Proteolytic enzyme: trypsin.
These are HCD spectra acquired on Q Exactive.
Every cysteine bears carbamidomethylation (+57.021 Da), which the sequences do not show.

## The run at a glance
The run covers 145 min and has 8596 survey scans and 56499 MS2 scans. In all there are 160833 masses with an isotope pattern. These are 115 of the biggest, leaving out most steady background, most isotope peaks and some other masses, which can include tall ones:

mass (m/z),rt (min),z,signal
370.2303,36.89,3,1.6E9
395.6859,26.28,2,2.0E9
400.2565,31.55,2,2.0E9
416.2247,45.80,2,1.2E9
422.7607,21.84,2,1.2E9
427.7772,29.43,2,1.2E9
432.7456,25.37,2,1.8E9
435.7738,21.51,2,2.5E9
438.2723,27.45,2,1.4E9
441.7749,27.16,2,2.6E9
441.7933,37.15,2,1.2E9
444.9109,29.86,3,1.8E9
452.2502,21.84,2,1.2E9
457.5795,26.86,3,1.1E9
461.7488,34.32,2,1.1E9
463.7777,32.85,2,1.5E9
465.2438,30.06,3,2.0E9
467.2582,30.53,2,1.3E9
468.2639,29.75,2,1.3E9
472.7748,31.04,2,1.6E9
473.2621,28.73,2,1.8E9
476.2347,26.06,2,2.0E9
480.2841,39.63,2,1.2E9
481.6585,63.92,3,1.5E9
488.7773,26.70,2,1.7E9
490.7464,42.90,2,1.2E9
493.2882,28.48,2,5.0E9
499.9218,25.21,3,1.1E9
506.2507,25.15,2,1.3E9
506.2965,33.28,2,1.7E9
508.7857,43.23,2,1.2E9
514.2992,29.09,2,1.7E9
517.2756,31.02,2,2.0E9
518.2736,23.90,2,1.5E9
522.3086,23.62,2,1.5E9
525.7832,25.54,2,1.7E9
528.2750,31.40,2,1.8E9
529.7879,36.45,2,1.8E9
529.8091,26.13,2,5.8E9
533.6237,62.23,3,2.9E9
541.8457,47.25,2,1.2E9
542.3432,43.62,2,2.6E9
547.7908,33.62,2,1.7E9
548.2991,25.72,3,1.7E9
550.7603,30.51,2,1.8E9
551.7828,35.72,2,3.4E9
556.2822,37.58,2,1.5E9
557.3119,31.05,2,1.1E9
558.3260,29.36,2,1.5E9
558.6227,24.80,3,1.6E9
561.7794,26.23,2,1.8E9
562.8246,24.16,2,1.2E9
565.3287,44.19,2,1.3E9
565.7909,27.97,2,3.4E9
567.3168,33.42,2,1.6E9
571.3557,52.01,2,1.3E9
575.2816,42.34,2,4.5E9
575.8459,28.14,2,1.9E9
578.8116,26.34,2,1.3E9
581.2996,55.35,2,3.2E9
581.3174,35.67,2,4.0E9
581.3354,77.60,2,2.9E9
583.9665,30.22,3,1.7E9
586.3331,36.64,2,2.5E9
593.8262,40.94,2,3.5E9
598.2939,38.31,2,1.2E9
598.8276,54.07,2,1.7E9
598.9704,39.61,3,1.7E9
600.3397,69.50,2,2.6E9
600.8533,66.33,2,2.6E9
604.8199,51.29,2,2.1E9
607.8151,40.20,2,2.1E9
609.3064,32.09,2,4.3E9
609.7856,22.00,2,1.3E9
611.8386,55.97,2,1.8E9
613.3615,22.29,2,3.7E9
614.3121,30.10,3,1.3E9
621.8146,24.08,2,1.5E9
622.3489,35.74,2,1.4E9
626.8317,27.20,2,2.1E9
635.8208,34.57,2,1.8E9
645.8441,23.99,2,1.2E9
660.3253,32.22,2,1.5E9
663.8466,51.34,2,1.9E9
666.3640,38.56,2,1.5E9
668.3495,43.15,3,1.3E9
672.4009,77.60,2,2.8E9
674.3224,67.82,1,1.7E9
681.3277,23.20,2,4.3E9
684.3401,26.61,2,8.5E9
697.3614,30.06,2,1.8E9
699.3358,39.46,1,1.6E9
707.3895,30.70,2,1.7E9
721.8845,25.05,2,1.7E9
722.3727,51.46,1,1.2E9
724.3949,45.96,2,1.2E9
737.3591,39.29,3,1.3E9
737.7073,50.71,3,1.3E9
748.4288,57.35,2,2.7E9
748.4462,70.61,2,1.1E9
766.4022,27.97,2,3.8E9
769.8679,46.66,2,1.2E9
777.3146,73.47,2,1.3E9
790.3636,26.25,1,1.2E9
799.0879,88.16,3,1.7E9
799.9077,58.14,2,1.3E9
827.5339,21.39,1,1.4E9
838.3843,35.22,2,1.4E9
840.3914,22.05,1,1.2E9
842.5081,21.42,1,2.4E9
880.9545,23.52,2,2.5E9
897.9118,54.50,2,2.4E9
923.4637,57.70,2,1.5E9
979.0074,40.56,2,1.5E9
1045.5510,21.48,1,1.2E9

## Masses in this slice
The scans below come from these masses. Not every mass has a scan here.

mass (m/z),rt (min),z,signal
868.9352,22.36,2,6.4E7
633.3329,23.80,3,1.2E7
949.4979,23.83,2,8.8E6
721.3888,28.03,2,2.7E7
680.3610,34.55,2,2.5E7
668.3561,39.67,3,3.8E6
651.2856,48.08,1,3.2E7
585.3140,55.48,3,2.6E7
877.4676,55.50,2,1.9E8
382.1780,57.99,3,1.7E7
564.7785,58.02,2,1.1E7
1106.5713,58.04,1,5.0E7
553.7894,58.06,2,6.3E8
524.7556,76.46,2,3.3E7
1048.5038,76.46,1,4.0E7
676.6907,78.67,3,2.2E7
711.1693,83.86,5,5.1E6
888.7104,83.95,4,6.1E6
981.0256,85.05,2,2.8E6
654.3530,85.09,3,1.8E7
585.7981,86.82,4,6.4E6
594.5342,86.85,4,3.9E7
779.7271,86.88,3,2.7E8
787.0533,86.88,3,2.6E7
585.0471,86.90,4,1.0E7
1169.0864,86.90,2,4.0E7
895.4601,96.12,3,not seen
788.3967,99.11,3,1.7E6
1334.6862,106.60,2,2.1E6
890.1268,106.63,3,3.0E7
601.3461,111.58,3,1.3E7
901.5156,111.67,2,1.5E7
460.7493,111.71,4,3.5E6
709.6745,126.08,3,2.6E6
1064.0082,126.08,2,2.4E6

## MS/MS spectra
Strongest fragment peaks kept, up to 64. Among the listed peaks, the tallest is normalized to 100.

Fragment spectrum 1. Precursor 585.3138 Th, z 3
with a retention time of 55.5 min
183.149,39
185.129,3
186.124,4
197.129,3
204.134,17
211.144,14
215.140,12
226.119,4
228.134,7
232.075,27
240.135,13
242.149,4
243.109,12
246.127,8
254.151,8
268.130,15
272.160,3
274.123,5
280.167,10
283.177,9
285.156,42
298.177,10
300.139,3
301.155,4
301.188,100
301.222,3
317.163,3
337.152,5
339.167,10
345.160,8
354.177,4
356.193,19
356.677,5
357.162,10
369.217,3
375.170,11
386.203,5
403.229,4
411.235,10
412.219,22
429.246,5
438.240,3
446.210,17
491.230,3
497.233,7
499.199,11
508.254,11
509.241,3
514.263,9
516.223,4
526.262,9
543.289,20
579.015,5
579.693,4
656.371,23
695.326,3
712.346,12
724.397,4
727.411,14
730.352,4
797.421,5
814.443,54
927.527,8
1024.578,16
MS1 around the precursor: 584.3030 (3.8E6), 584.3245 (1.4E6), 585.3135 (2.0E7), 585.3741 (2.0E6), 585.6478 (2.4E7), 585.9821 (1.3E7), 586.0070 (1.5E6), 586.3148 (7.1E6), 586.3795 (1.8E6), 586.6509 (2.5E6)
Call: NGLACITPISALNQPGK (99%)
Peak annotations: 183.149 = PI-CO internal, 185.129 = LA internal, 186.124 = y2-H2O, 197.129 = IT-H2O internal, 204.134 = y2, 211.144 = PI internal, 215.140 = IT internal, 226.119 = QP internal, 228.134 = LN internal, 232.075 = AC internal, 242.149 = GLA internal, 243.109 = NQ internal, 246.127 = CI-CO internal, 254.151 = ISA-H2O internal, 268.130 = b3-NH3, 272.160 = ISA internal, 274.123 = CI internal, 280.167 = PIS-H2O internal, 283.177 = y3-H2O, 285.156 = b3, 298.177 = PIS internal, 301.188 = y3, 339.167 = b4-NH3, 345.160 = LAC internal, 356.193 = b4, 357.162 = CIT-H2O internal, 375.170 = CIT internal, 386.203 = SALN internal, 411.235 = y4-H2O, 412.219 = y4-NH3, 429.246 = y4, 446.210 = ACIT internal, 499.199 = b5-NH3, 516.223 = b5, 526.262 = y5-NH3, 543.289 = y5, 656.371 = y6, 712.346 = b7-H2O, 727.411 = y7, 730.352 = b7, 797.421 = y8-NH3, 814.443 = y8, 927.527 = y9, 1024.578 = y10

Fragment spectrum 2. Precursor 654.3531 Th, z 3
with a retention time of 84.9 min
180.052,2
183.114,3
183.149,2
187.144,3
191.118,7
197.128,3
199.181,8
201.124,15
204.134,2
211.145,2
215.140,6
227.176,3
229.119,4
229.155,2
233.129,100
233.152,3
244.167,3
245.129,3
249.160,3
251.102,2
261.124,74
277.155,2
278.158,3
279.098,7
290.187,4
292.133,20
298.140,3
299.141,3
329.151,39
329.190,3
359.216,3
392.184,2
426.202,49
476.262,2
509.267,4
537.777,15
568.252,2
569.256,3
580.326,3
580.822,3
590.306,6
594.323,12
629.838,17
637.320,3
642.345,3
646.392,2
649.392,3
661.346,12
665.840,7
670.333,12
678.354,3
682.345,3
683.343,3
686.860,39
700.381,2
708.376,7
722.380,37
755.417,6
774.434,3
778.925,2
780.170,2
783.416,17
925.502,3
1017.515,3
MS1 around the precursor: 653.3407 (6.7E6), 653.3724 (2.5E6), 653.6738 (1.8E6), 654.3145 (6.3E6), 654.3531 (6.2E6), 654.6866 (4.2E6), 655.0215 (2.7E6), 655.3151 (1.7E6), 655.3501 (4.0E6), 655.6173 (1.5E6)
Call: LGSQFHIPHGLANALLIC (99%)
Peak annotations: 292.133 = y2, 476.262 = PHGLA internal, 509.267 = b9^2, 537.777 = b10^2, 590.306 = PHGLAN internal, 594.323 = b11^2, 629.838 = b12^2, 670.333 = b6, 678.354 = b13-NH3^2, 686.860 = b13^2, 722.380 = b14^2, 755.417 = a7, 778.925 = b15^2, 783.416 = b7

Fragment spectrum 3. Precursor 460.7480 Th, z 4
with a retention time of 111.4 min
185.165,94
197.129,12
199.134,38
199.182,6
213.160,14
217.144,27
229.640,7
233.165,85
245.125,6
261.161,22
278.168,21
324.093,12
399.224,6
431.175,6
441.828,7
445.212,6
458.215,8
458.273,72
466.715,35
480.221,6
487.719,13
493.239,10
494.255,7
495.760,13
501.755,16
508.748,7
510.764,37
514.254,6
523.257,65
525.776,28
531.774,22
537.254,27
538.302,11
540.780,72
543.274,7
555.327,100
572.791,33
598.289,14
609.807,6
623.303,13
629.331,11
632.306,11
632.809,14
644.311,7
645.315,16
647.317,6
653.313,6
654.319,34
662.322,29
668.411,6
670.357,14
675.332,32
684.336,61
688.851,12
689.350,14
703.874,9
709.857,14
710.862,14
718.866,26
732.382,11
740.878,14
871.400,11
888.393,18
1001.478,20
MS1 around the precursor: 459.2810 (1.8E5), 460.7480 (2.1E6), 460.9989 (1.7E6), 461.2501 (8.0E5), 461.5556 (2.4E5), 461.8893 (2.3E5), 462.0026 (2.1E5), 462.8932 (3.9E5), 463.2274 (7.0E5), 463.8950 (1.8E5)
Call: VIFLTADAFGVLPPVSR plus a calcium ion in place of two protons (+37.947 Da), site not determined (40%)
Peak annotations: 185.165 = a2, 213.160 = b2, 229.640 = y4^2, 245.125 = y2-NH3, 278.168 = y5^2, 458.273 = y4, 538.302 = y5-NH3, 555.327 = y5, 598.289 = y11^2, 668.411 = y6, 675.332 = y13-H2O^2, 684.336 = y13^2, 740.878 = y14^2

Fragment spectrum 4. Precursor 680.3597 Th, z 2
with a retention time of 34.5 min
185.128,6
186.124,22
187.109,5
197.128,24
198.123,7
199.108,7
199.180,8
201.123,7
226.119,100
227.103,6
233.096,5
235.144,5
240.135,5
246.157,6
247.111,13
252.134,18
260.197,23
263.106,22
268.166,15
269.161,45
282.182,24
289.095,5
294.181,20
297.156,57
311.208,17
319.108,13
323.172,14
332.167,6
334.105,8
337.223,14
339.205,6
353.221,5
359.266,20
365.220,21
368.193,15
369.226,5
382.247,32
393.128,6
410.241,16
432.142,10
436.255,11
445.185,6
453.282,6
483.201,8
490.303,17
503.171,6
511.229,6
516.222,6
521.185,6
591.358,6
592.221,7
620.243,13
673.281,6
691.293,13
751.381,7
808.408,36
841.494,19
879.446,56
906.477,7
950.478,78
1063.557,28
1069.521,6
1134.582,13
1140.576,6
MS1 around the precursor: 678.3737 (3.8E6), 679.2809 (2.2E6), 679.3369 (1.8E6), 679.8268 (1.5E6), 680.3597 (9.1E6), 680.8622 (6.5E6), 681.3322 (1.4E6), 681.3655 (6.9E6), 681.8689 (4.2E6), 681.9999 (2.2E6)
Call: AGPALAAGCTMVLK (99%)
Peak annotations: 185.128 = AL internal, 198.123 = a3, 226.119 = b3, 233.096 = TM internal, 260.197 = y2, 269.161 = a4, 282.182 = PAL internal, 289.095 = AGC internal, 297.156 = b4, 319.108 = GCT internal, 332.167 = TMV internal, 339.205 = GPAL internal, 353.221 = PALA internal, 359.266 = y3, 382.247 = a5, 393.128 = CTM internal, 410.241 = b5, 490.303 = y4, 591.358 = y5, 751.381 = y6, 808.408 = y7, 879.446 = y8, 950.478 = y9, 1063.557 = y10

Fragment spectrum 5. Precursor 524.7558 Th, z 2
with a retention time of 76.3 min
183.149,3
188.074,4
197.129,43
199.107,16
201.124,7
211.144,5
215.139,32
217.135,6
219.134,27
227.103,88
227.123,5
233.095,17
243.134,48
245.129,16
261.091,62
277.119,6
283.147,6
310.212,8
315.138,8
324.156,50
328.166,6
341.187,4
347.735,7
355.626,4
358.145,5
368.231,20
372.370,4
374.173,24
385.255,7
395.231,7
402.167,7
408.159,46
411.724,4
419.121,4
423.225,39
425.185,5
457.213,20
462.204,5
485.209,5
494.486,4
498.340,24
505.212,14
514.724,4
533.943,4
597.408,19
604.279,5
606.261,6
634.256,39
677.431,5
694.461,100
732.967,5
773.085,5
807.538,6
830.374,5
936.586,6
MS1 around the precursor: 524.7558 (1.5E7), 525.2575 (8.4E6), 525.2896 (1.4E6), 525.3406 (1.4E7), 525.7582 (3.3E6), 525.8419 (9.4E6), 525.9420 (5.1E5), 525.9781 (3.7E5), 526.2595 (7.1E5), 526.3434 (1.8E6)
Call: MEFPEPVIS (98%)
Peak annotations: 201.124 = y2-H2O, 219.134 = y2, 233.095 = a2, 261.091 = b2, 310.212 = PVI internal, 324.156 = PEP internal, 374.173 = EFP internal, 408.159 = b3, 423.225 = PEPV internal, 505.212 = b4, 606.261 = a5, 634.256 = b5, 830.374 = b7

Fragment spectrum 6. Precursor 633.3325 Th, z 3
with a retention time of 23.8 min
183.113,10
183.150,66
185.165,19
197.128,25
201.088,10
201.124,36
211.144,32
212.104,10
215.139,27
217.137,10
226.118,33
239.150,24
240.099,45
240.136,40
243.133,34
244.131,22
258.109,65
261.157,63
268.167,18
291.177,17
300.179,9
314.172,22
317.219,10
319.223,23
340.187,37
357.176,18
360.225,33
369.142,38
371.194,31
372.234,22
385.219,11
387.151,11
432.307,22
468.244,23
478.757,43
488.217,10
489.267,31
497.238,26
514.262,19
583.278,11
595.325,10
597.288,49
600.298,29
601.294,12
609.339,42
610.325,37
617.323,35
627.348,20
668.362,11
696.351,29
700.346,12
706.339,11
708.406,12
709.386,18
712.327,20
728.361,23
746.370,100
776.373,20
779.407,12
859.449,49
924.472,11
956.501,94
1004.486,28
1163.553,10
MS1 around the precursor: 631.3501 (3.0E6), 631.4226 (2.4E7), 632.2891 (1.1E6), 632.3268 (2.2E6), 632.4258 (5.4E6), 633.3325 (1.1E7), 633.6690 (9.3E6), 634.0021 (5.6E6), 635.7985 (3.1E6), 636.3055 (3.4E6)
Call: QKQEIVTDPLEQEVNK (99%)
Peak annotations: 183.113 = VT-H2O internal, 183.150 = PL-CO internal, 201.124 = VT internal, 211.144 = PL internal, 215.139 = EI-CO internal, 239.150 = b2-H2O, 240.099 = QE-H2O internal, 240.136 = b2-NH3, 243.133 = EI internal, 244.131 = y2-NH3, 258.109 = QE internal, 261.157 = y2, 314.172 = b5^2, 340.187 = PLE internal, 357.176 = QEV internal, 360.225 = y3, 369.142 = EQE-H2O internal, 371.194 = QEI internal, 385.219 = b3, 387.151 = EQE internal, 468.244 = PLEQ internal, 478.757 = y8^2, 489.267 = y4, 497.238 = b4-NH3, 514.262 = b4, 597.288 = PLEQE internal, 600.298 = y5-NH3, 609.339 = b5-H2O, 610.325 = b5-NH3, 617.323 = y5, 627.348 = b5, 696.351 = b12-H2O^2, 708.406 = b6-H2O, 709.386 = b6-NH3, 728.361 = y6-H2O, 746.370 = y6, 859.449 = y7, 924.472 = b8-H2O, 956.501 = y8

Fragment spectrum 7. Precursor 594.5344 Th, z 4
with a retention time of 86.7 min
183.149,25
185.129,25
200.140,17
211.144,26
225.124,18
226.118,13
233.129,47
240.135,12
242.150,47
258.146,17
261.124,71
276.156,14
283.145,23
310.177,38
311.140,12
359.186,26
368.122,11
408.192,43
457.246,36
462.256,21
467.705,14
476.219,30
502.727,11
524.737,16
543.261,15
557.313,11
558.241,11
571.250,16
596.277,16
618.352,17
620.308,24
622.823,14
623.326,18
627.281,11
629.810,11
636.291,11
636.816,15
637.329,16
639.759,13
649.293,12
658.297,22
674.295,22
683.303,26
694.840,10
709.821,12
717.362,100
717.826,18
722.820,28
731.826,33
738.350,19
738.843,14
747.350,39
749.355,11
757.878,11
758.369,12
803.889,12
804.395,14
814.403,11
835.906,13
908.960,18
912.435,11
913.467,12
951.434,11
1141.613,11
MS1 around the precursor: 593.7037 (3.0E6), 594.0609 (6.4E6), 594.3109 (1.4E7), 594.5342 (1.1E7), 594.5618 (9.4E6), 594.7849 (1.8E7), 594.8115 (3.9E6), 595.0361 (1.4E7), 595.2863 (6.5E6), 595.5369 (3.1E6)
Call: AIDDHTLEVTLSEPVPYFYK with a calcium ion in place of two protons (+37.947 Da) (unlocalised) (40%)
Peak annotations: 185.129 = b2, 310.177 = y2, 359.186 = y5^2, 368.122 = DDH internal, 408.192 = PYF internal, 457.246 = y3, 558.241 = b10-H2O^2, 620.308 = y4, 658.297 = b12-H2O^2, 717.362 = y5, 722.820 = b13-H2O^2, 731.826 = b13^2

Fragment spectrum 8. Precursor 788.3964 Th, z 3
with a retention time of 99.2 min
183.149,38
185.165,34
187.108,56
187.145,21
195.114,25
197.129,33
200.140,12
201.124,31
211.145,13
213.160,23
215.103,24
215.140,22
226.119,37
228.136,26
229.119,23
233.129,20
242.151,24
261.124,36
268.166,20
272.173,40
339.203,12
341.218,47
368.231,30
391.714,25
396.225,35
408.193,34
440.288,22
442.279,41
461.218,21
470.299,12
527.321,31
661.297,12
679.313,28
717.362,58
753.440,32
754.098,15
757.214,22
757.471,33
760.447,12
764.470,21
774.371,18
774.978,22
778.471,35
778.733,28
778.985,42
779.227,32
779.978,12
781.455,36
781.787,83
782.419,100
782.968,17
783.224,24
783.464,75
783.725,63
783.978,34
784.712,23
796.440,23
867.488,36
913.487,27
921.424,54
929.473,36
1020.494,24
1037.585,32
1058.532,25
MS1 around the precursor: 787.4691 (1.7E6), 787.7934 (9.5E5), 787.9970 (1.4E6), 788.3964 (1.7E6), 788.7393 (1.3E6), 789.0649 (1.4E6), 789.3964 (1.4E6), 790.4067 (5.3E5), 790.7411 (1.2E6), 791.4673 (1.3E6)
Call: [Delta:H(2)C(2)]-AIDDHTLEVTLSEPVPYFYK (35%)
Peak annotations: 183.149 = a2, 211.145 = b2, 461.218 = b8^2, 661.297 = b6-H2O, 679.313 = b6, 717.362 = y5, 774.371 = b14^2, 913.487 = y7, 921.424 = b8, 1020.494 = b9

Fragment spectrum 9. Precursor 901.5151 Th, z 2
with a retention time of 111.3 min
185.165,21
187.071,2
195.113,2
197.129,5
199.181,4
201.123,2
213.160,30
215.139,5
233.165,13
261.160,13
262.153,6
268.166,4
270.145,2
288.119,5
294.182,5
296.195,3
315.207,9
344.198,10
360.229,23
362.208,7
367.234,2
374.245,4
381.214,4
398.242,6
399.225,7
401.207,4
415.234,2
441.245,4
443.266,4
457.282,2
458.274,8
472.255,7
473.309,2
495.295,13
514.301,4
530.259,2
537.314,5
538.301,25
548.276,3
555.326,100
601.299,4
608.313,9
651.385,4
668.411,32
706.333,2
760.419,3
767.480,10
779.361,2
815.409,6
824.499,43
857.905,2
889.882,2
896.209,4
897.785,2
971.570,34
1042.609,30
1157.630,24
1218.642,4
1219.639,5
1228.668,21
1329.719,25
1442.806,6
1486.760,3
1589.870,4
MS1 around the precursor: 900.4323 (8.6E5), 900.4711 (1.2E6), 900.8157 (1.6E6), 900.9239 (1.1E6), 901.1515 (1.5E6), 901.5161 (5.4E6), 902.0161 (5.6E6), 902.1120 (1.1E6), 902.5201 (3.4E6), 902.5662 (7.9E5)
Call: VIFLTADAFGVLPPVSR (99%)
Peak annotations: 185.165 = a2, 187.071 = AD internal, 195.113 = PP internal, 197.129 = PV internal, 213.160 = b2, 215.139 = LT internal, 233.165 = IF-CO internal, 261.160 = IF internal, 262.153 = y2, 288.119 = TAD internal, 294.182 = PPV internal, 344.198 = y3-NH3, 360.229 = b3, 362.208 = FLT internal, 367.234 = GVLP internal, 374.245 = IFL internal, 381.214 = PPVS internal, 441.245 = y4-NH3, 458.274 = y4, 473.309 = b4, 537.314 = y5-H2O, 538.301 = y5-NH3, 555.326 = y5, 651.385 = y6-NH3, 668.411 = y6, 760.419 = b7, 767.480 = y7, 824.499 = y8, 971.570 = y9, 1042.609 = y10, 1157.630 = y11, 1228.668 = y12, 1329.719 = y13, 1442.806 = y14, 1589.870 = y15

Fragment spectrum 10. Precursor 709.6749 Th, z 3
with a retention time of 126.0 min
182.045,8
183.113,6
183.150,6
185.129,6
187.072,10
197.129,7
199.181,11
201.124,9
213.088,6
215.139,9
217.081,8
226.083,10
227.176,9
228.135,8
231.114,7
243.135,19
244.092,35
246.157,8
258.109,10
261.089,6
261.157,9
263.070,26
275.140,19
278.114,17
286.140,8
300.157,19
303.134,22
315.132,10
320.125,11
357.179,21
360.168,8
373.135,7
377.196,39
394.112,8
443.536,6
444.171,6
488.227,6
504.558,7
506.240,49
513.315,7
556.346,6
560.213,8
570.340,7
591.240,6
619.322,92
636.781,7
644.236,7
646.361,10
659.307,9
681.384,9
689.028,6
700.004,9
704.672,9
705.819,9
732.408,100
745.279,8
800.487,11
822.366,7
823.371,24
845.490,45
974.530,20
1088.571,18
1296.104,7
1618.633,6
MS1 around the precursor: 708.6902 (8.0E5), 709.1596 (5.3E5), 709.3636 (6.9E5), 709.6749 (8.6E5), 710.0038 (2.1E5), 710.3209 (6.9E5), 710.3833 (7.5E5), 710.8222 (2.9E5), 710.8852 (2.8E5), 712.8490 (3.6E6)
Call: ADQEFDGLYNELLLEMAR (99%)
Peak annotations: 187.072 = b2, 199.181 = LL-CO internal, 215.139 = EL-CO internal, 227.176 = LL internal, 243.135 = EL internal, 244.092 = DQ internal, 246.157 = y2, 258.109 = QE internal, 261.089 = EM internal, 278.114 = YN internal, 286.140 = DGL internal, 315.132 = b3, 320.125 = FDG internal, 357.179 = NEL internal, 360.168 = y3-NH3, 373.135 = DQE internal, 377.196 = y3, 444.171 = b4, 488.227 = y4-H2O, 506.240 = y4, 591.240 = b5, 619.322 = y5, 732.408 = y6, 745.279 = b7-H2O, 845.490 = y7, 974.530 = y8, 1088.571 = y9

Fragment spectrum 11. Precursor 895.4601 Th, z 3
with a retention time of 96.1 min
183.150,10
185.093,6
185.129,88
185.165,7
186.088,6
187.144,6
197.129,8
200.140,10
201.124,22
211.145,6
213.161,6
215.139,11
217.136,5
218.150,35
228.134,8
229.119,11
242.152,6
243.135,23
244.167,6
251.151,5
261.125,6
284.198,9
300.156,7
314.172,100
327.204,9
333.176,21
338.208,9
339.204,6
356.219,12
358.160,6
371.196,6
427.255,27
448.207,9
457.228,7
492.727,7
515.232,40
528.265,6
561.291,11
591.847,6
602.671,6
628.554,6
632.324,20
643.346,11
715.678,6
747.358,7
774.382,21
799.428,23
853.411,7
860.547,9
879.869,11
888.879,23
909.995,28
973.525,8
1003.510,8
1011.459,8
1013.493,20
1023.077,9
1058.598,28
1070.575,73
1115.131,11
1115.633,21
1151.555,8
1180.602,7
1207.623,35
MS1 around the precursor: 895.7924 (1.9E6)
Call: AIELLGTM[Oxidation]QGGYNIHPLIDALDDAK (99%)
Peak annotations: 183.150 = PL-CO internal, 185.129 = b2, 186.088 = QG internal, 200.140 = y2-H2O, 201.124 = y2-NH3, 211.145 = PL internal, 215.139 = IE-CO internal, 218.150 = y2, 228.134 = NI internal, 229.119 = ID internal, 243.135 = IE internal, 251.151 = IH internal, 284.198 = LLG internal, 300.156 = IDA internal, 314.172 = b3, 333.176 = y3, 338.208 = IEL-H2O internal, 356.219 = IEL internal, 427.255 = b4, 448.207 = y4, 561.291 = y5, 632.324 = y6, 747.358 = y7, 799.428 = y14^2, 973.525 = y9, 1013.493 = b10-NH3, 1070.575 = y10, 1207.623 = y11

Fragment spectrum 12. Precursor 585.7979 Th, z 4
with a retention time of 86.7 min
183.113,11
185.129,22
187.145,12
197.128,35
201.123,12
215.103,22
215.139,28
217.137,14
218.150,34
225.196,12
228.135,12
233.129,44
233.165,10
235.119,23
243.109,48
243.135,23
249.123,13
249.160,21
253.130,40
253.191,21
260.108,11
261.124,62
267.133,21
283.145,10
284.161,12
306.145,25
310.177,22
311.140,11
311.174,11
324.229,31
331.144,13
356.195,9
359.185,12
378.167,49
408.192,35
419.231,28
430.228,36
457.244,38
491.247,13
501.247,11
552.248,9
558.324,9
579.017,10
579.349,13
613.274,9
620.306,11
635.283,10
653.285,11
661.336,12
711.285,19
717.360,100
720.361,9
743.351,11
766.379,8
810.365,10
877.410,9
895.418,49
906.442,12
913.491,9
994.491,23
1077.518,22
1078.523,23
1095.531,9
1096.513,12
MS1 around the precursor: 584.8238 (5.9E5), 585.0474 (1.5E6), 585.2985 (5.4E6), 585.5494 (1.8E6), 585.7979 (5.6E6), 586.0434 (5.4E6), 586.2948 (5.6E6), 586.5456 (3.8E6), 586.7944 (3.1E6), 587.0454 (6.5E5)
Call: AIDDHTLEVTLSEPVPYFYK isolated at M+3 (99%)
Peak annotations: 185.129 = b2, 310.177 = y2, 359.185 = y5^2, 408.192 = PYF internal, 457.244 = y3, 552.248 = b5, 620.306 = y4, 635.283 = b6-H2O, 653.285 = b6, 717.360 = y5, 766.379 = b7, 877.410 = b8-H2O, 895.418 = b8, 913.491 = y7, 994.491 = b9, 1077.518 = b10-H2O, 1078.523 = b10-H2O+i, 1095.531 = b10

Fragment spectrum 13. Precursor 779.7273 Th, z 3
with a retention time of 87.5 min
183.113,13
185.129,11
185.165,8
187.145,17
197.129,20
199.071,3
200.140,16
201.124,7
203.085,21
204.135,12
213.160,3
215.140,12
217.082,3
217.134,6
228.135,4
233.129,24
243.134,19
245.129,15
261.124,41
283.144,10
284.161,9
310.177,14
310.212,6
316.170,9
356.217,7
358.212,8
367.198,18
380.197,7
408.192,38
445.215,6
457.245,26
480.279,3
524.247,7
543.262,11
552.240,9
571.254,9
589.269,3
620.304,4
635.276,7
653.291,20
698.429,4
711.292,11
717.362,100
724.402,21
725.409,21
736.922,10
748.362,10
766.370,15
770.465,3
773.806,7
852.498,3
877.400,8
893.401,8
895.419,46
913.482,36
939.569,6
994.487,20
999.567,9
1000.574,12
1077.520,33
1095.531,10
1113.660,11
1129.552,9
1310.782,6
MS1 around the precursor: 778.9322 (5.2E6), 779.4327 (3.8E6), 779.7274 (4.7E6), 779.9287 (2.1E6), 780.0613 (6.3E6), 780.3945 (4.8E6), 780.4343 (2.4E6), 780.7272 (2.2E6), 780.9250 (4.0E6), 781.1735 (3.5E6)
Call: AIDDHTLEVTLSEPVPYFYK (99%)
Peak annotations: 183.113 = VT-H2O internal, 185.129 = b2, 187.145 = TL-CO internal, 197.129 = PV internal, 199.071 = SE-H2O internal, 201.124 = VT internal, 215.140 = TL internal, 217.082 = SE internal, 233.129 = PY-CO internal, 243.134 = LE internal, 261.124 = PY internal, 310.177 = y2, 408.192 = PYF internal, 457.245 = y3, 524.247 = a5, 552.240 = b5, 571.254 = PYFY internal, 620.304 = y4, 635.276 = b6-H2O, 653.291 = b6, 717.362 = y5, 748.362 = b7-H2O, 766.370 = b7, 877.400 = b8-H2O, 895.419 = b8, 913.482 = y7, 994.487 = b9, 1077.520 = b10-H2O, 1095.531 = b10, 1129.552 = y9

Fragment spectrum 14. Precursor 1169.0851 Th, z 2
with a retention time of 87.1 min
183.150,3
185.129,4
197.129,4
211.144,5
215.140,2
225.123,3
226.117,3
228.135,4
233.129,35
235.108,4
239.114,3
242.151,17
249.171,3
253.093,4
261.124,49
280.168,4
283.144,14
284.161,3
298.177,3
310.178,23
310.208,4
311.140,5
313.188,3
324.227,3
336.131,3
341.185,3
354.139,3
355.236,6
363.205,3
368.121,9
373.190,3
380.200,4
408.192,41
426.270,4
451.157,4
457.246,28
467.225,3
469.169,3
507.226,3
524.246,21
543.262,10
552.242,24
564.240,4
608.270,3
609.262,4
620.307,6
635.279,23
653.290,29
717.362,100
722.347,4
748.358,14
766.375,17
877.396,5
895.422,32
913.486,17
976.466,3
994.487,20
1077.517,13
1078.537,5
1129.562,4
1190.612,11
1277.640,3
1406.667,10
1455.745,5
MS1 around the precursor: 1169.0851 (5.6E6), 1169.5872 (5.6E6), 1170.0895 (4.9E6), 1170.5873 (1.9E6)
The same neutral mass as scan 13, at another charge and at about the same time. Shared peaks include that scan's b8, b9, y2, y3, y4, y5, y7 and y9.
Call: AIDDHTLEVTLSEPVPYFYK (99%)
Peak annotations: 185.129 = b2, 197.129 = PV internal, 215.140 = TL internal, 233.129 = PY-CO internal, 239.114 = HT internal, 253.093 = DH internal, 261.124 = PY internal, 283.144 = YF-CO internal, 310.178 = y2, 311.140 = YF internal, 336.131 = DHT-H2O internal, 354.139 = DHT internal, 368.121 = DDH internal, 408.192 = PYF internal, 457.246 = y3, 467.225 = DHTL internal, 469.169 = DDHT internal, 524.246 = a5, 552.242 = b5, 620.307 = y4, 635.279 = b6-H2O, 653.290 = b6, 717.362 = y5, 748.358 = b7-H2O, 766.375 = b7, 895.422 = b8, 913.486 = y7, 976.466 = b9-H2O, 994.487 = b9, 1077.517 = b10-H2O, 1129.562 = y9, 1190.612 = b11-H2O, 1277.640 = b12-H2O

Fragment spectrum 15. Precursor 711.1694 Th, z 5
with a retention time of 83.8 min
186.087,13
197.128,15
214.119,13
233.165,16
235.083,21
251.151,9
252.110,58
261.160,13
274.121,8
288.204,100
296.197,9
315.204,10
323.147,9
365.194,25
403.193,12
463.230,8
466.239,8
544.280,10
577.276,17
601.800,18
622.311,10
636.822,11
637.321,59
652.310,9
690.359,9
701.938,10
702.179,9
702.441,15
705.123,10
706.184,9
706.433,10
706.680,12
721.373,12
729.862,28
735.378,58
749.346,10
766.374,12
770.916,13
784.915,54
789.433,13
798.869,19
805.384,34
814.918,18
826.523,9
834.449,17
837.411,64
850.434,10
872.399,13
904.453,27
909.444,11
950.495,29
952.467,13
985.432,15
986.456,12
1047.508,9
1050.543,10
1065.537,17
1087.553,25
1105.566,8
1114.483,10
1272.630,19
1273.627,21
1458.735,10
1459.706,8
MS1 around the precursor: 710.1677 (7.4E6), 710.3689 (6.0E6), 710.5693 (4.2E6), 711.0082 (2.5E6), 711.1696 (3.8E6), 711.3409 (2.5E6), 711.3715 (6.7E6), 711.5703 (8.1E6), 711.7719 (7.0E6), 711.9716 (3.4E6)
Call: NHLTGETQALHAPVVVNAAGIWGQHIAEYADLR (99%)
Peak annotations: 186.087 = NA internal, 197.128 = PV internal, 214.119 = VN internal, 235.083 = b2-NH3, 251.151 = HL internal, 252.110 = b2, 288.204 = y2, 296.197 = PVV internal, 323.147 = GQH internal, 365.194 = b3, 466.239 = b4, 544.280 = y9^2, 601.800 = b11^2, 636.822 = y11^2, 652.310 = b6, 729.862 = y12^2, 735.378 = b14^2, 749.346 = y6-NH3, 766.374 = y6, 784.915 = b15^2, 814.918 = y14^2, 834.449 = b16^2, 837.411 = y7, 850.434 = y15^2, 950.495 = y8, 1050.543 = b30^3, 1065.537 = b10, 1087.553 = y9, 1272.630 = y11, 1273.627 = b12

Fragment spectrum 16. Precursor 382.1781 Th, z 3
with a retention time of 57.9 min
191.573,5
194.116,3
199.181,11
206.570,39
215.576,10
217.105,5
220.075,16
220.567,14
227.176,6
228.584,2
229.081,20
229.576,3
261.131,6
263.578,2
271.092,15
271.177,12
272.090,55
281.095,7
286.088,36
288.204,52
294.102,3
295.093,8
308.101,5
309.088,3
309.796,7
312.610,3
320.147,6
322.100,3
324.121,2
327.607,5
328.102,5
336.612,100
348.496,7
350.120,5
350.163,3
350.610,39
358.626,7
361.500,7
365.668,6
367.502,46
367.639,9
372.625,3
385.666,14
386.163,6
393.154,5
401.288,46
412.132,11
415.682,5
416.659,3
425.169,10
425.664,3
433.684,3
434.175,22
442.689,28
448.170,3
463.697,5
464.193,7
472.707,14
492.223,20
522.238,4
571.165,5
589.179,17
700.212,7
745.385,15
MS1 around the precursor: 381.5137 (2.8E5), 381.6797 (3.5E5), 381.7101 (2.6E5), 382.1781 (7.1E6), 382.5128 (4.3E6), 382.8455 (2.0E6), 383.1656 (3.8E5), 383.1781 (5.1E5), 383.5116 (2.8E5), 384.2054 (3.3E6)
Call: TVNMMELIR with a calcium ion in place of two protons (+37.947 Da); the site is not settled (90%)
Peak annotations: 271.177 = y2-NH3, 288.204 = y2, 348.496 = y8^3, 350.163 = y5^2, 401.288 = y3, 415.682 = y6^2, 463.697 = y7-H2O^2, 464.193 = y7-NH3^2, 472.707 = y7^2, 522.238 = y8^2

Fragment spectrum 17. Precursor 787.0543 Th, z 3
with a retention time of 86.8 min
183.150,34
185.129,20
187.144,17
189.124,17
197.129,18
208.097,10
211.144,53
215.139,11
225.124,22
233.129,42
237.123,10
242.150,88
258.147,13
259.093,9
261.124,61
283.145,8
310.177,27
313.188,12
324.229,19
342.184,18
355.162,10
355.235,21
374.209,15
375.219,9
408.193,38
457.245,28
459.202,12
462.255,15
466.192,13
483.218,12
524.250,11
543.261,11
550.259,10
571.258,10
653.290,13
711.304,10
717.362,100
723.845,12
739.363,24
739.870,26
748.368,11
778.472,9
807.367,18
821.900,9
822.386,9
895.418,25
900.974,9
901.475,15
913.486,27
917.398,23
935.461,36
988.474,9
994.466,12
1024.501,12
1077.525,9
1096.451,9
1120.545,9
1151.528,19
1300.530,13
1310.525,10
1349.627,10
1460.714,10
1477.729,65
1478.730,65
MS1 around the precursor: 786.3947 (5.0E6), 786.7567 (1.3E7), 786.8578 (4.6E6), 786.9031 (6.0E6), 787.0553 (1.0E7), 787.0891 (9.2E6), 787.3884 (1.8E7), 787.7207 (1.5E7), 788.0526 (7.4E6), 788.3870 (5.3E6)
Call: AIDDHTLEVTLSEPVPYFYK and a sodium ion in place of a proton (+21.982 Da), position not fixed by the fragments (40%)
Peak annotations: 185.129 = b2, 310.177 = y2, 408.193 = PYF internal, 457.245 = y3, 459.202 = b8^2, 550.259 = b10-H2O^2, 571.258 = PYFY internal, 653.290 = b6, 717.362 = y5, 723.845 = b13^2, 748.368 = b7-H2O, 821.900 = b15^2, 913.486 = y7, 917.398 = b8

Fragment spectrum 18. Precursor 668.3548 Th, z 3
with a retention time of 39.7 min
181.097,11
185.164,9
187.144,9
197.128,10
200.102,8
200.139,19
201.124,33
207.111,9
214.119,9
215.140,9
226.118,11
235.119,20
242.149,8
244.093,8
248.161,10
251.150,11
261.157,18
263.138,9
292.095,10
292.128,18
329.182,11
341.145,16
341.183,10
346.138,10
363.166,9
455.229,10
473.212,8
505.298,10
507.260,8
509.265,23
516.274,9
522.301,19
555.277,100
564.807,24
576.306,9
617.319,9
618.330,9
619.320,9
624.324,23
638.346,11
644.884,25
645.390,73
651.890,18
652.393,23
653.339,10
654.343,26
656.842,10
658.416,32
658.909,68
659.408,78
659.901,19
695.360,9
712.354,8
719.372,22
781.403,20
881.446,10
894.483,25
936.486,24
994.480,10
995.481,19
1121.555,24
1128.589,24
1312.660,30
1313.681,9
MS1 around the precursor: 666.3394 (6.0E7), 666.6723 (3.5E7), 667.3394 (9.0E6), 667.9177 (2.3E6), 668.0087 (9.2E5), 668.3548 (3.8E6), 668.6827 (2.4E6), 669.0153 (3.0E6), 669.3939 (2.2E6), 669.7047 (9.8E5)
Call: SIQAYQPSPHLLDYAATK (70%)
Peak annotations: 201.124 = b2, 248.161 = y2, 329.182 = b3, 363.166 = QAY internal, 516.274 = y9^2, 555.277 = b10^2, 564.807 = y10^2, 656.842 = y12^2, 712.354 = y13-NH3^2, 781.403 = y7, 894.483 = y8, 1128.589 = y10

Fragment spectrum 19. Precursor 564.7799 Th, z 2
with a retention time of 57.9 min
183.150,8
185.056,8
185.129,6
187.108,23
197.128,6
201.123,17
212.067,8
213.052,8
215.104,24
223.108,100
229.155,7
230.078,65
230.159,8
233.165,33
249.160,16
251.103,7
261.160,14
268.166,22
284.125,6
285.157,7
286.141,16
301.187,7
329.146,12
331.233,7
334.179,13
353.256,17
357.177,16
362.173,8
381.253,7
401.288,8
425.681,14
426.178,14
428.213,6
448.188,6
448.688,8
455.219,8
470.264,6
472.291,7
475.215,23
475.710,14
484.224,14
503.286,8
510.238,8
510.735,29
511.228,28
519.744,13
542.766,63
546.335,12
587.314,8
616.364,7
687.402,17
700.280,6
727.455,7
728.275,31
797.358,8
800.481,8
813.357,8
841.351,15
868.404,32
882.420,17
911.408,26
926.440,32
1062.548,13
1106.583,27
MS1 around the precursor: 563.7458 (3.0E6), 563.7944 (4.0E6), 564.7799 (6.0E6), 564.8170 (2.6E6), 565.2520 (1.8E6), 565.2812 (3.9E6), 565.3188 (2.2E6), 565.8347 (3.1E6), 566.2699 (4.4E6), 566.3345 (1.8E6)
Call: not identified

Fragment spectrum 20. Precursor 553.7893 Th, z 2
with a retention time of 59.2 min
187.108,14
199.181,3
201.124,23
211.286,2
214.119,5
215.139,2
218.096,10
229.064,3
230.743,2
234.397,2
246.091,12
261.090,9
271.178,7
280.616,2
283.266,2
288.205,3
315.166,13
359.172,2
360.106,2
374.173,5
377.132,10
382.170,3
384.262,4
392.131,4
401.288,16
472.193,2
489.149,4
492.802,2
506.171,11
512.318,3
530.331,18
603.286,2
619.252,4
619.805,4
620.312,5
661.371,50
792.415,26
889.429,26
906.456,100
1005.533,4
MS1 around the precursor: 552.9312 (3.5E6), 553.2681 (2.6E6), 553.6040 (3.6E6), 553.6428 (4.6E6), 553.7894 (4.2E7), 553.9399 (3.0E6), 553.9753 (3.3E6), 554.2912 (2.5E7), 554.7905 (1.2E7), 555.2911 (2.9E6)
Call: TVNMMELIR (99%)
Peak annotations: 201.124 = b2, 214.119 = VN internal, 218.096 = NM-CO internal, 246.091 = NM internal, 261.090 = ME internal, 271.178 = y2-NH3, 288.205 = y2, 315.166 = b3, 374.173 = MEL internal, 377.132 = NMM internal, 384.262 = y3-NH3, 392.131 = MME internal, 401.288 = y3, 512.318 = y4-H2O, 530.331 = y4, 661.371 = y5, 792.415 = y6, 889.429 = y7-NH3, 906.456 = y7, 1005.533 = y8

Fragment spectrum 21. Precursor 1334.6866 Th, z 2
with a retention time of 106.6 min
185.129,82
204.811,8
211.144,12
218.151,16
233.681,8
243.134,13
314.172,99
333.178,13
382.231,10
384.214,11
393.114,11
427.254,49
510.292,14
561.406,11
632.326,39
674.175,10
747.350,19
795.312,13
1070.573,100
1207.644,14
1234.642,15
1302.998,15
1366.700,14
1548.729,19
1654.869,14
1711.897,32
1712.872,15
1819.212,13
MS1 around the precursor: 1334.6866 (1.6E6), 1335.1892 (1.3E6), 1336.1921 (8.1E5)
Relative to scan 11, this peptide measures about 16.00 Da lighter. Recurring here: scan 11's b3, b4, y2, y3, y6, y7, y10 and y11.
Call: AIELLGTMQGGYNIHPLIDALDDAK (90%)
Peak annotations: 185.129 = b2, 211.144 = PL internal, 218.151 = y2, 243.134 = IE internal, 314.172 = b3, 333.178 = y3, 427.254 = b4, 510.292 = PLIDA internal, 632.326 = y6, 747.350 = y7, 1070.573 = y10, 1207.644 = y11, 1654.869 = y15, 1711.897 = y16

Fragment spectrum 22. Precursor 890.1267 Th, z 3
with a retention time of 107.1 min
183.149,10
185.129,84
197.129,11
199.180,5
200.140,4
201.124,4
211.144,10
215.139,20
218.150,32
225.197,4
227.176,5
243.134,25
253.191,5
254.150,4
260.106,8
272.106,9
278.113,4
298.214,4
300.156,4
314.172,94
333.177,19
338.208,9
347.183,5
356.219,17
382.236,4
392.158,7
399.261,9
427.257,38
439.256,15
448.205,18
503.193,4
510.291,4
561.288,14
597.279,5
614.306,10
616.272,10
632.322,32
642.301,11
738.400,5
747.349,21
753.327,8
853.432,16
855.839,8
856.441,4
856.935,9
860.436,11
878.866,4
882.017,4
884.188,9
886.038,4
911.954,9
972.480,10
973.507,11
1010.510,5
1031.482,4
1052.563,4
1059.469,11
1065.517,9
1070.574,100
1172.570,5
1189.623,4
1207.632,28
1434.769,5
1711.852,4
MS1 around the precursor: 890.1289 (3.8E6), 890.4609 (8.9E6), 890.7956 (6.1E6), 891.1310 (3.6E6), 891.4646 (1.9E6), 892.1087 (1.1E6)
The same neutral mass as scan 21, at another charge and at about the same time. Shared peaks include scan 21's b3, b4, y2, y3, y6, y7, y10 and y11.
Call: AIELLGTMQGGYNIHPLIDALDDAK (99%)
Peak annotations: 183.149 = PL-CO internal, 185.129 = b2, 199.180 = LL-CO internal, 200.140 = y2-H2O, 201.124 = y2-NH3, 211.144 = PL internal, 215.139 = IE-CO internal, 218.150 = y2, 227.176 = LL internal, 243.134 = IE internal, 260.106 = MQ internal, 278.113 = YN internal, 300.156 = IDA internal, 314.172 = b3, 333.177 = y3, 338.208 = IEL-H2O internal, 356.219 = IEL internal, 392.158 = GGYN internal, 399.261 = a4, 427.257 = b4, 439.256 = PLID internal, 448.205 = y4, 510.291 = PLIDA internal, 561.288 = y5, 632.322 = y6, 747.349 = y7, 856.441 = y16^2, 860.436 = y8, 911.954 = y17-NH3^2, 1010.510 = b19-NH3^2, 1052.563 = y10-H2O, 1070.574 = y10, 1189.623 = y11-H2O, 1207.632 = y11, 1434.769 = y13, 1711.852 = y16

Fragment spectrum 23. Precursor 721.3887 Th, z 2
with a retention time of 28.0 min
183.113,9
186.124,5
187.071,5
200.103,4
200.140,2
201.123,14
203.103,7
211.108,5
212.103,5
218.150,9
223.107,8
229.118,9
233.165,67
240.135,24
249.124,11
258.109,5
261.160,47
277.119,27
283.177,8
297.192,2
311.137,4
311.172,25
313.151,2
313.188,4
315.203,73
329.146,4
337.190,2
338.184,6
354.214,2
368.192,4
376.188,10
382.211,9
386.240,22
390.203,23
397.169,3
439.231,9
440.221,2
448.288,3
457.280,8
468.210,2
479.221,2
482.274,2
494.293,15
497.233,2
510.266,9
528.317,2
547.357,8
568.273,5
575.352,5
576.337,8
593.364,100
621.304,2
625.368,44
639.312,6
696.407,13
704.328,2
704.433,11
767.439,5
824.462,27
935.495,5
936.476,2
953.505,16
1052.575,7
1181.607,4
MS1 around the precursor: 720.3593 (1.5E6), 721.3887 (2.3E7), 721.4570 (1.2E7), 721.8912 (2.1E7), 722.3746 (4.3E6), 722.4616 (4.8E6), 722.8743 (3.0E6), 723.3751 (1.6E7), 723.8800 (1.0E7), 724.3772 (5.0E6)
Call: IFEVEGAAPAAAPAK (99%)
Peak annotations: 187.071 = EG internal, 200.103 = GAA internal, 200.140 = y2-H2O, 201.123 = y2-NH3, 211.108 = EV-H2O internal, 218.150 = y2, 229.118 = EV internal, 233.165 = a2, 240.135 = AAP internal, 249.124 = FE-CO internal, 258.109 = EGA internal, 261.160 = b2, 277.119 = FE internal, 297.192 = y3-H2O, 311.172 = AAPA internal, 313.188 = y7^2, 315.203 = y3, 329.146 = EGAA internal, 376.188 = FEV internal, 386.240 = y4, 390.203 = b3, 457.280 = y5, 528.317 = y6, 625.368 = y7, 696.407 = y8, 767.439 = y9, 824.462 = y10, 935.495 = y11-H2O, 936.476 = y11-NH3, 953.505 = y11, 1052.575 = y12, 1181.607 = y13

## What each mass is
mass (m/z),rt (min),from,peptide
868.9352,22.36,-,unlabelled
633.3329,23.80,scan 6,QKQEIVTDPLEQEVNK
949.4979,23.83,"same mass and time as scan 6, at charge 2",QKQEIVTDPLEQEVNK
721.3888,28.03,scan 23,IFEVEGAAPAAAPAK
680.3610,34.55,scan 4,AGPALAAGCTMVLK
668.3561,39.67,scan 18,SIQAYQPSPHLLDYAATK (uncertain)
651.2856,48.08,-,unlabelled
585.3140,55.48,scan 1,NGLACITPISALNQPGK
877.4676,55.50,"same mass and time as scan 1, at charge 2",NGLACITPISALNQPGK
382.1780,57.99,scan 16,"TVNMMELIR and a calcium ion in place of two protons (+37.947 Da), position not fixed by the fragments"
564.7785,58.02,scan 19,unlabelled
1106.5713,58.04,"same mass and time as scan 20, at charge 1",TVNMMELIR
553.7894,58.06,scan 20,TVNMMELIR
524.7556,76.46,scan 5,MEFPEPVIS
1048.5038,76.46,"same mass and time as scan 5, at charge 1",MEFPEPVIS
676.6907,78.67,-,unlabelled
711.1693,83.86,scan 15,NHLTGETQALHAPVVVNAAGIWGQHIAEYADLR
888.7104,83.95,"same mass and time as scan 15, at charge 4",NHLTGETQALHAPVVVNAAGIWGQHIAEYADLR
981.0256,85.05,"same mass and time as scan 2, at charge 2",LGSQFHIPHGLANALLIC
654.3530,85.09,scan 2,LGSQFHIPHGLANALLIC
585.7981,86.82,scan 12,AIDDHTLEVTLSEPVPYFYK isolated at M+3
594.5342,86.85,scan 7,AIDDHTLEVTLSEPVPYFYK + a calcium ion in place of two protons (+37.947 Da) (site open) (only a guess)
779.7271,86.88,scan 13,AIDDHTLEVTLSEPVPYFYK
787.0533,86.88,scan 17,"AIDDHTLEVTLSEPVPYFYK, carrying a sodium ion in place of a proton (+21.982 Da) at an undetermined site (only a guess)"
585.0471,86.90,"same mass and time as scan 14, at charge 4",AIDDHTLEVTLSEPVPYFYK
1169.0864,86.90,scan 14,AIDDHTLEVTLSEPVPYFYK
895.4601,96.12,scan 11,AIELLGTM[Oxidation]QGGYNIHPLIDALDDAK
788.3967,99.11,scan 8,[Delta:H(2)C(2)]-AIDDHTLEVTLSEPVPYFYK (only a guess)
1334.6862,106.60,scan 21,AIELLGTMQGGYNIHPLIDALDDAK
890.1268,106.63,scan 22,AIELLGTMQGGYNIHPLIDALDDAK
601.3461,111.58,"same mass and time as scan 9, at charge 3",VIFLTADAFGVLPPVSR
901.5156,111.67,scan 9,VIFLTADAFGVLPPVSR
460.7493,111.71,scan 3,VIFLTADAFGVLPPVSR + a calcium ion in place of two protons (+37.947 Da) (site open) (only a guess)
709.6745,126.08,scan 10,ADQEFDGLYNELLLEMAR
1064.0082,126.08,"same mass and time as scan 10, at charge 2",ADQEFDGLYNELLLEMAR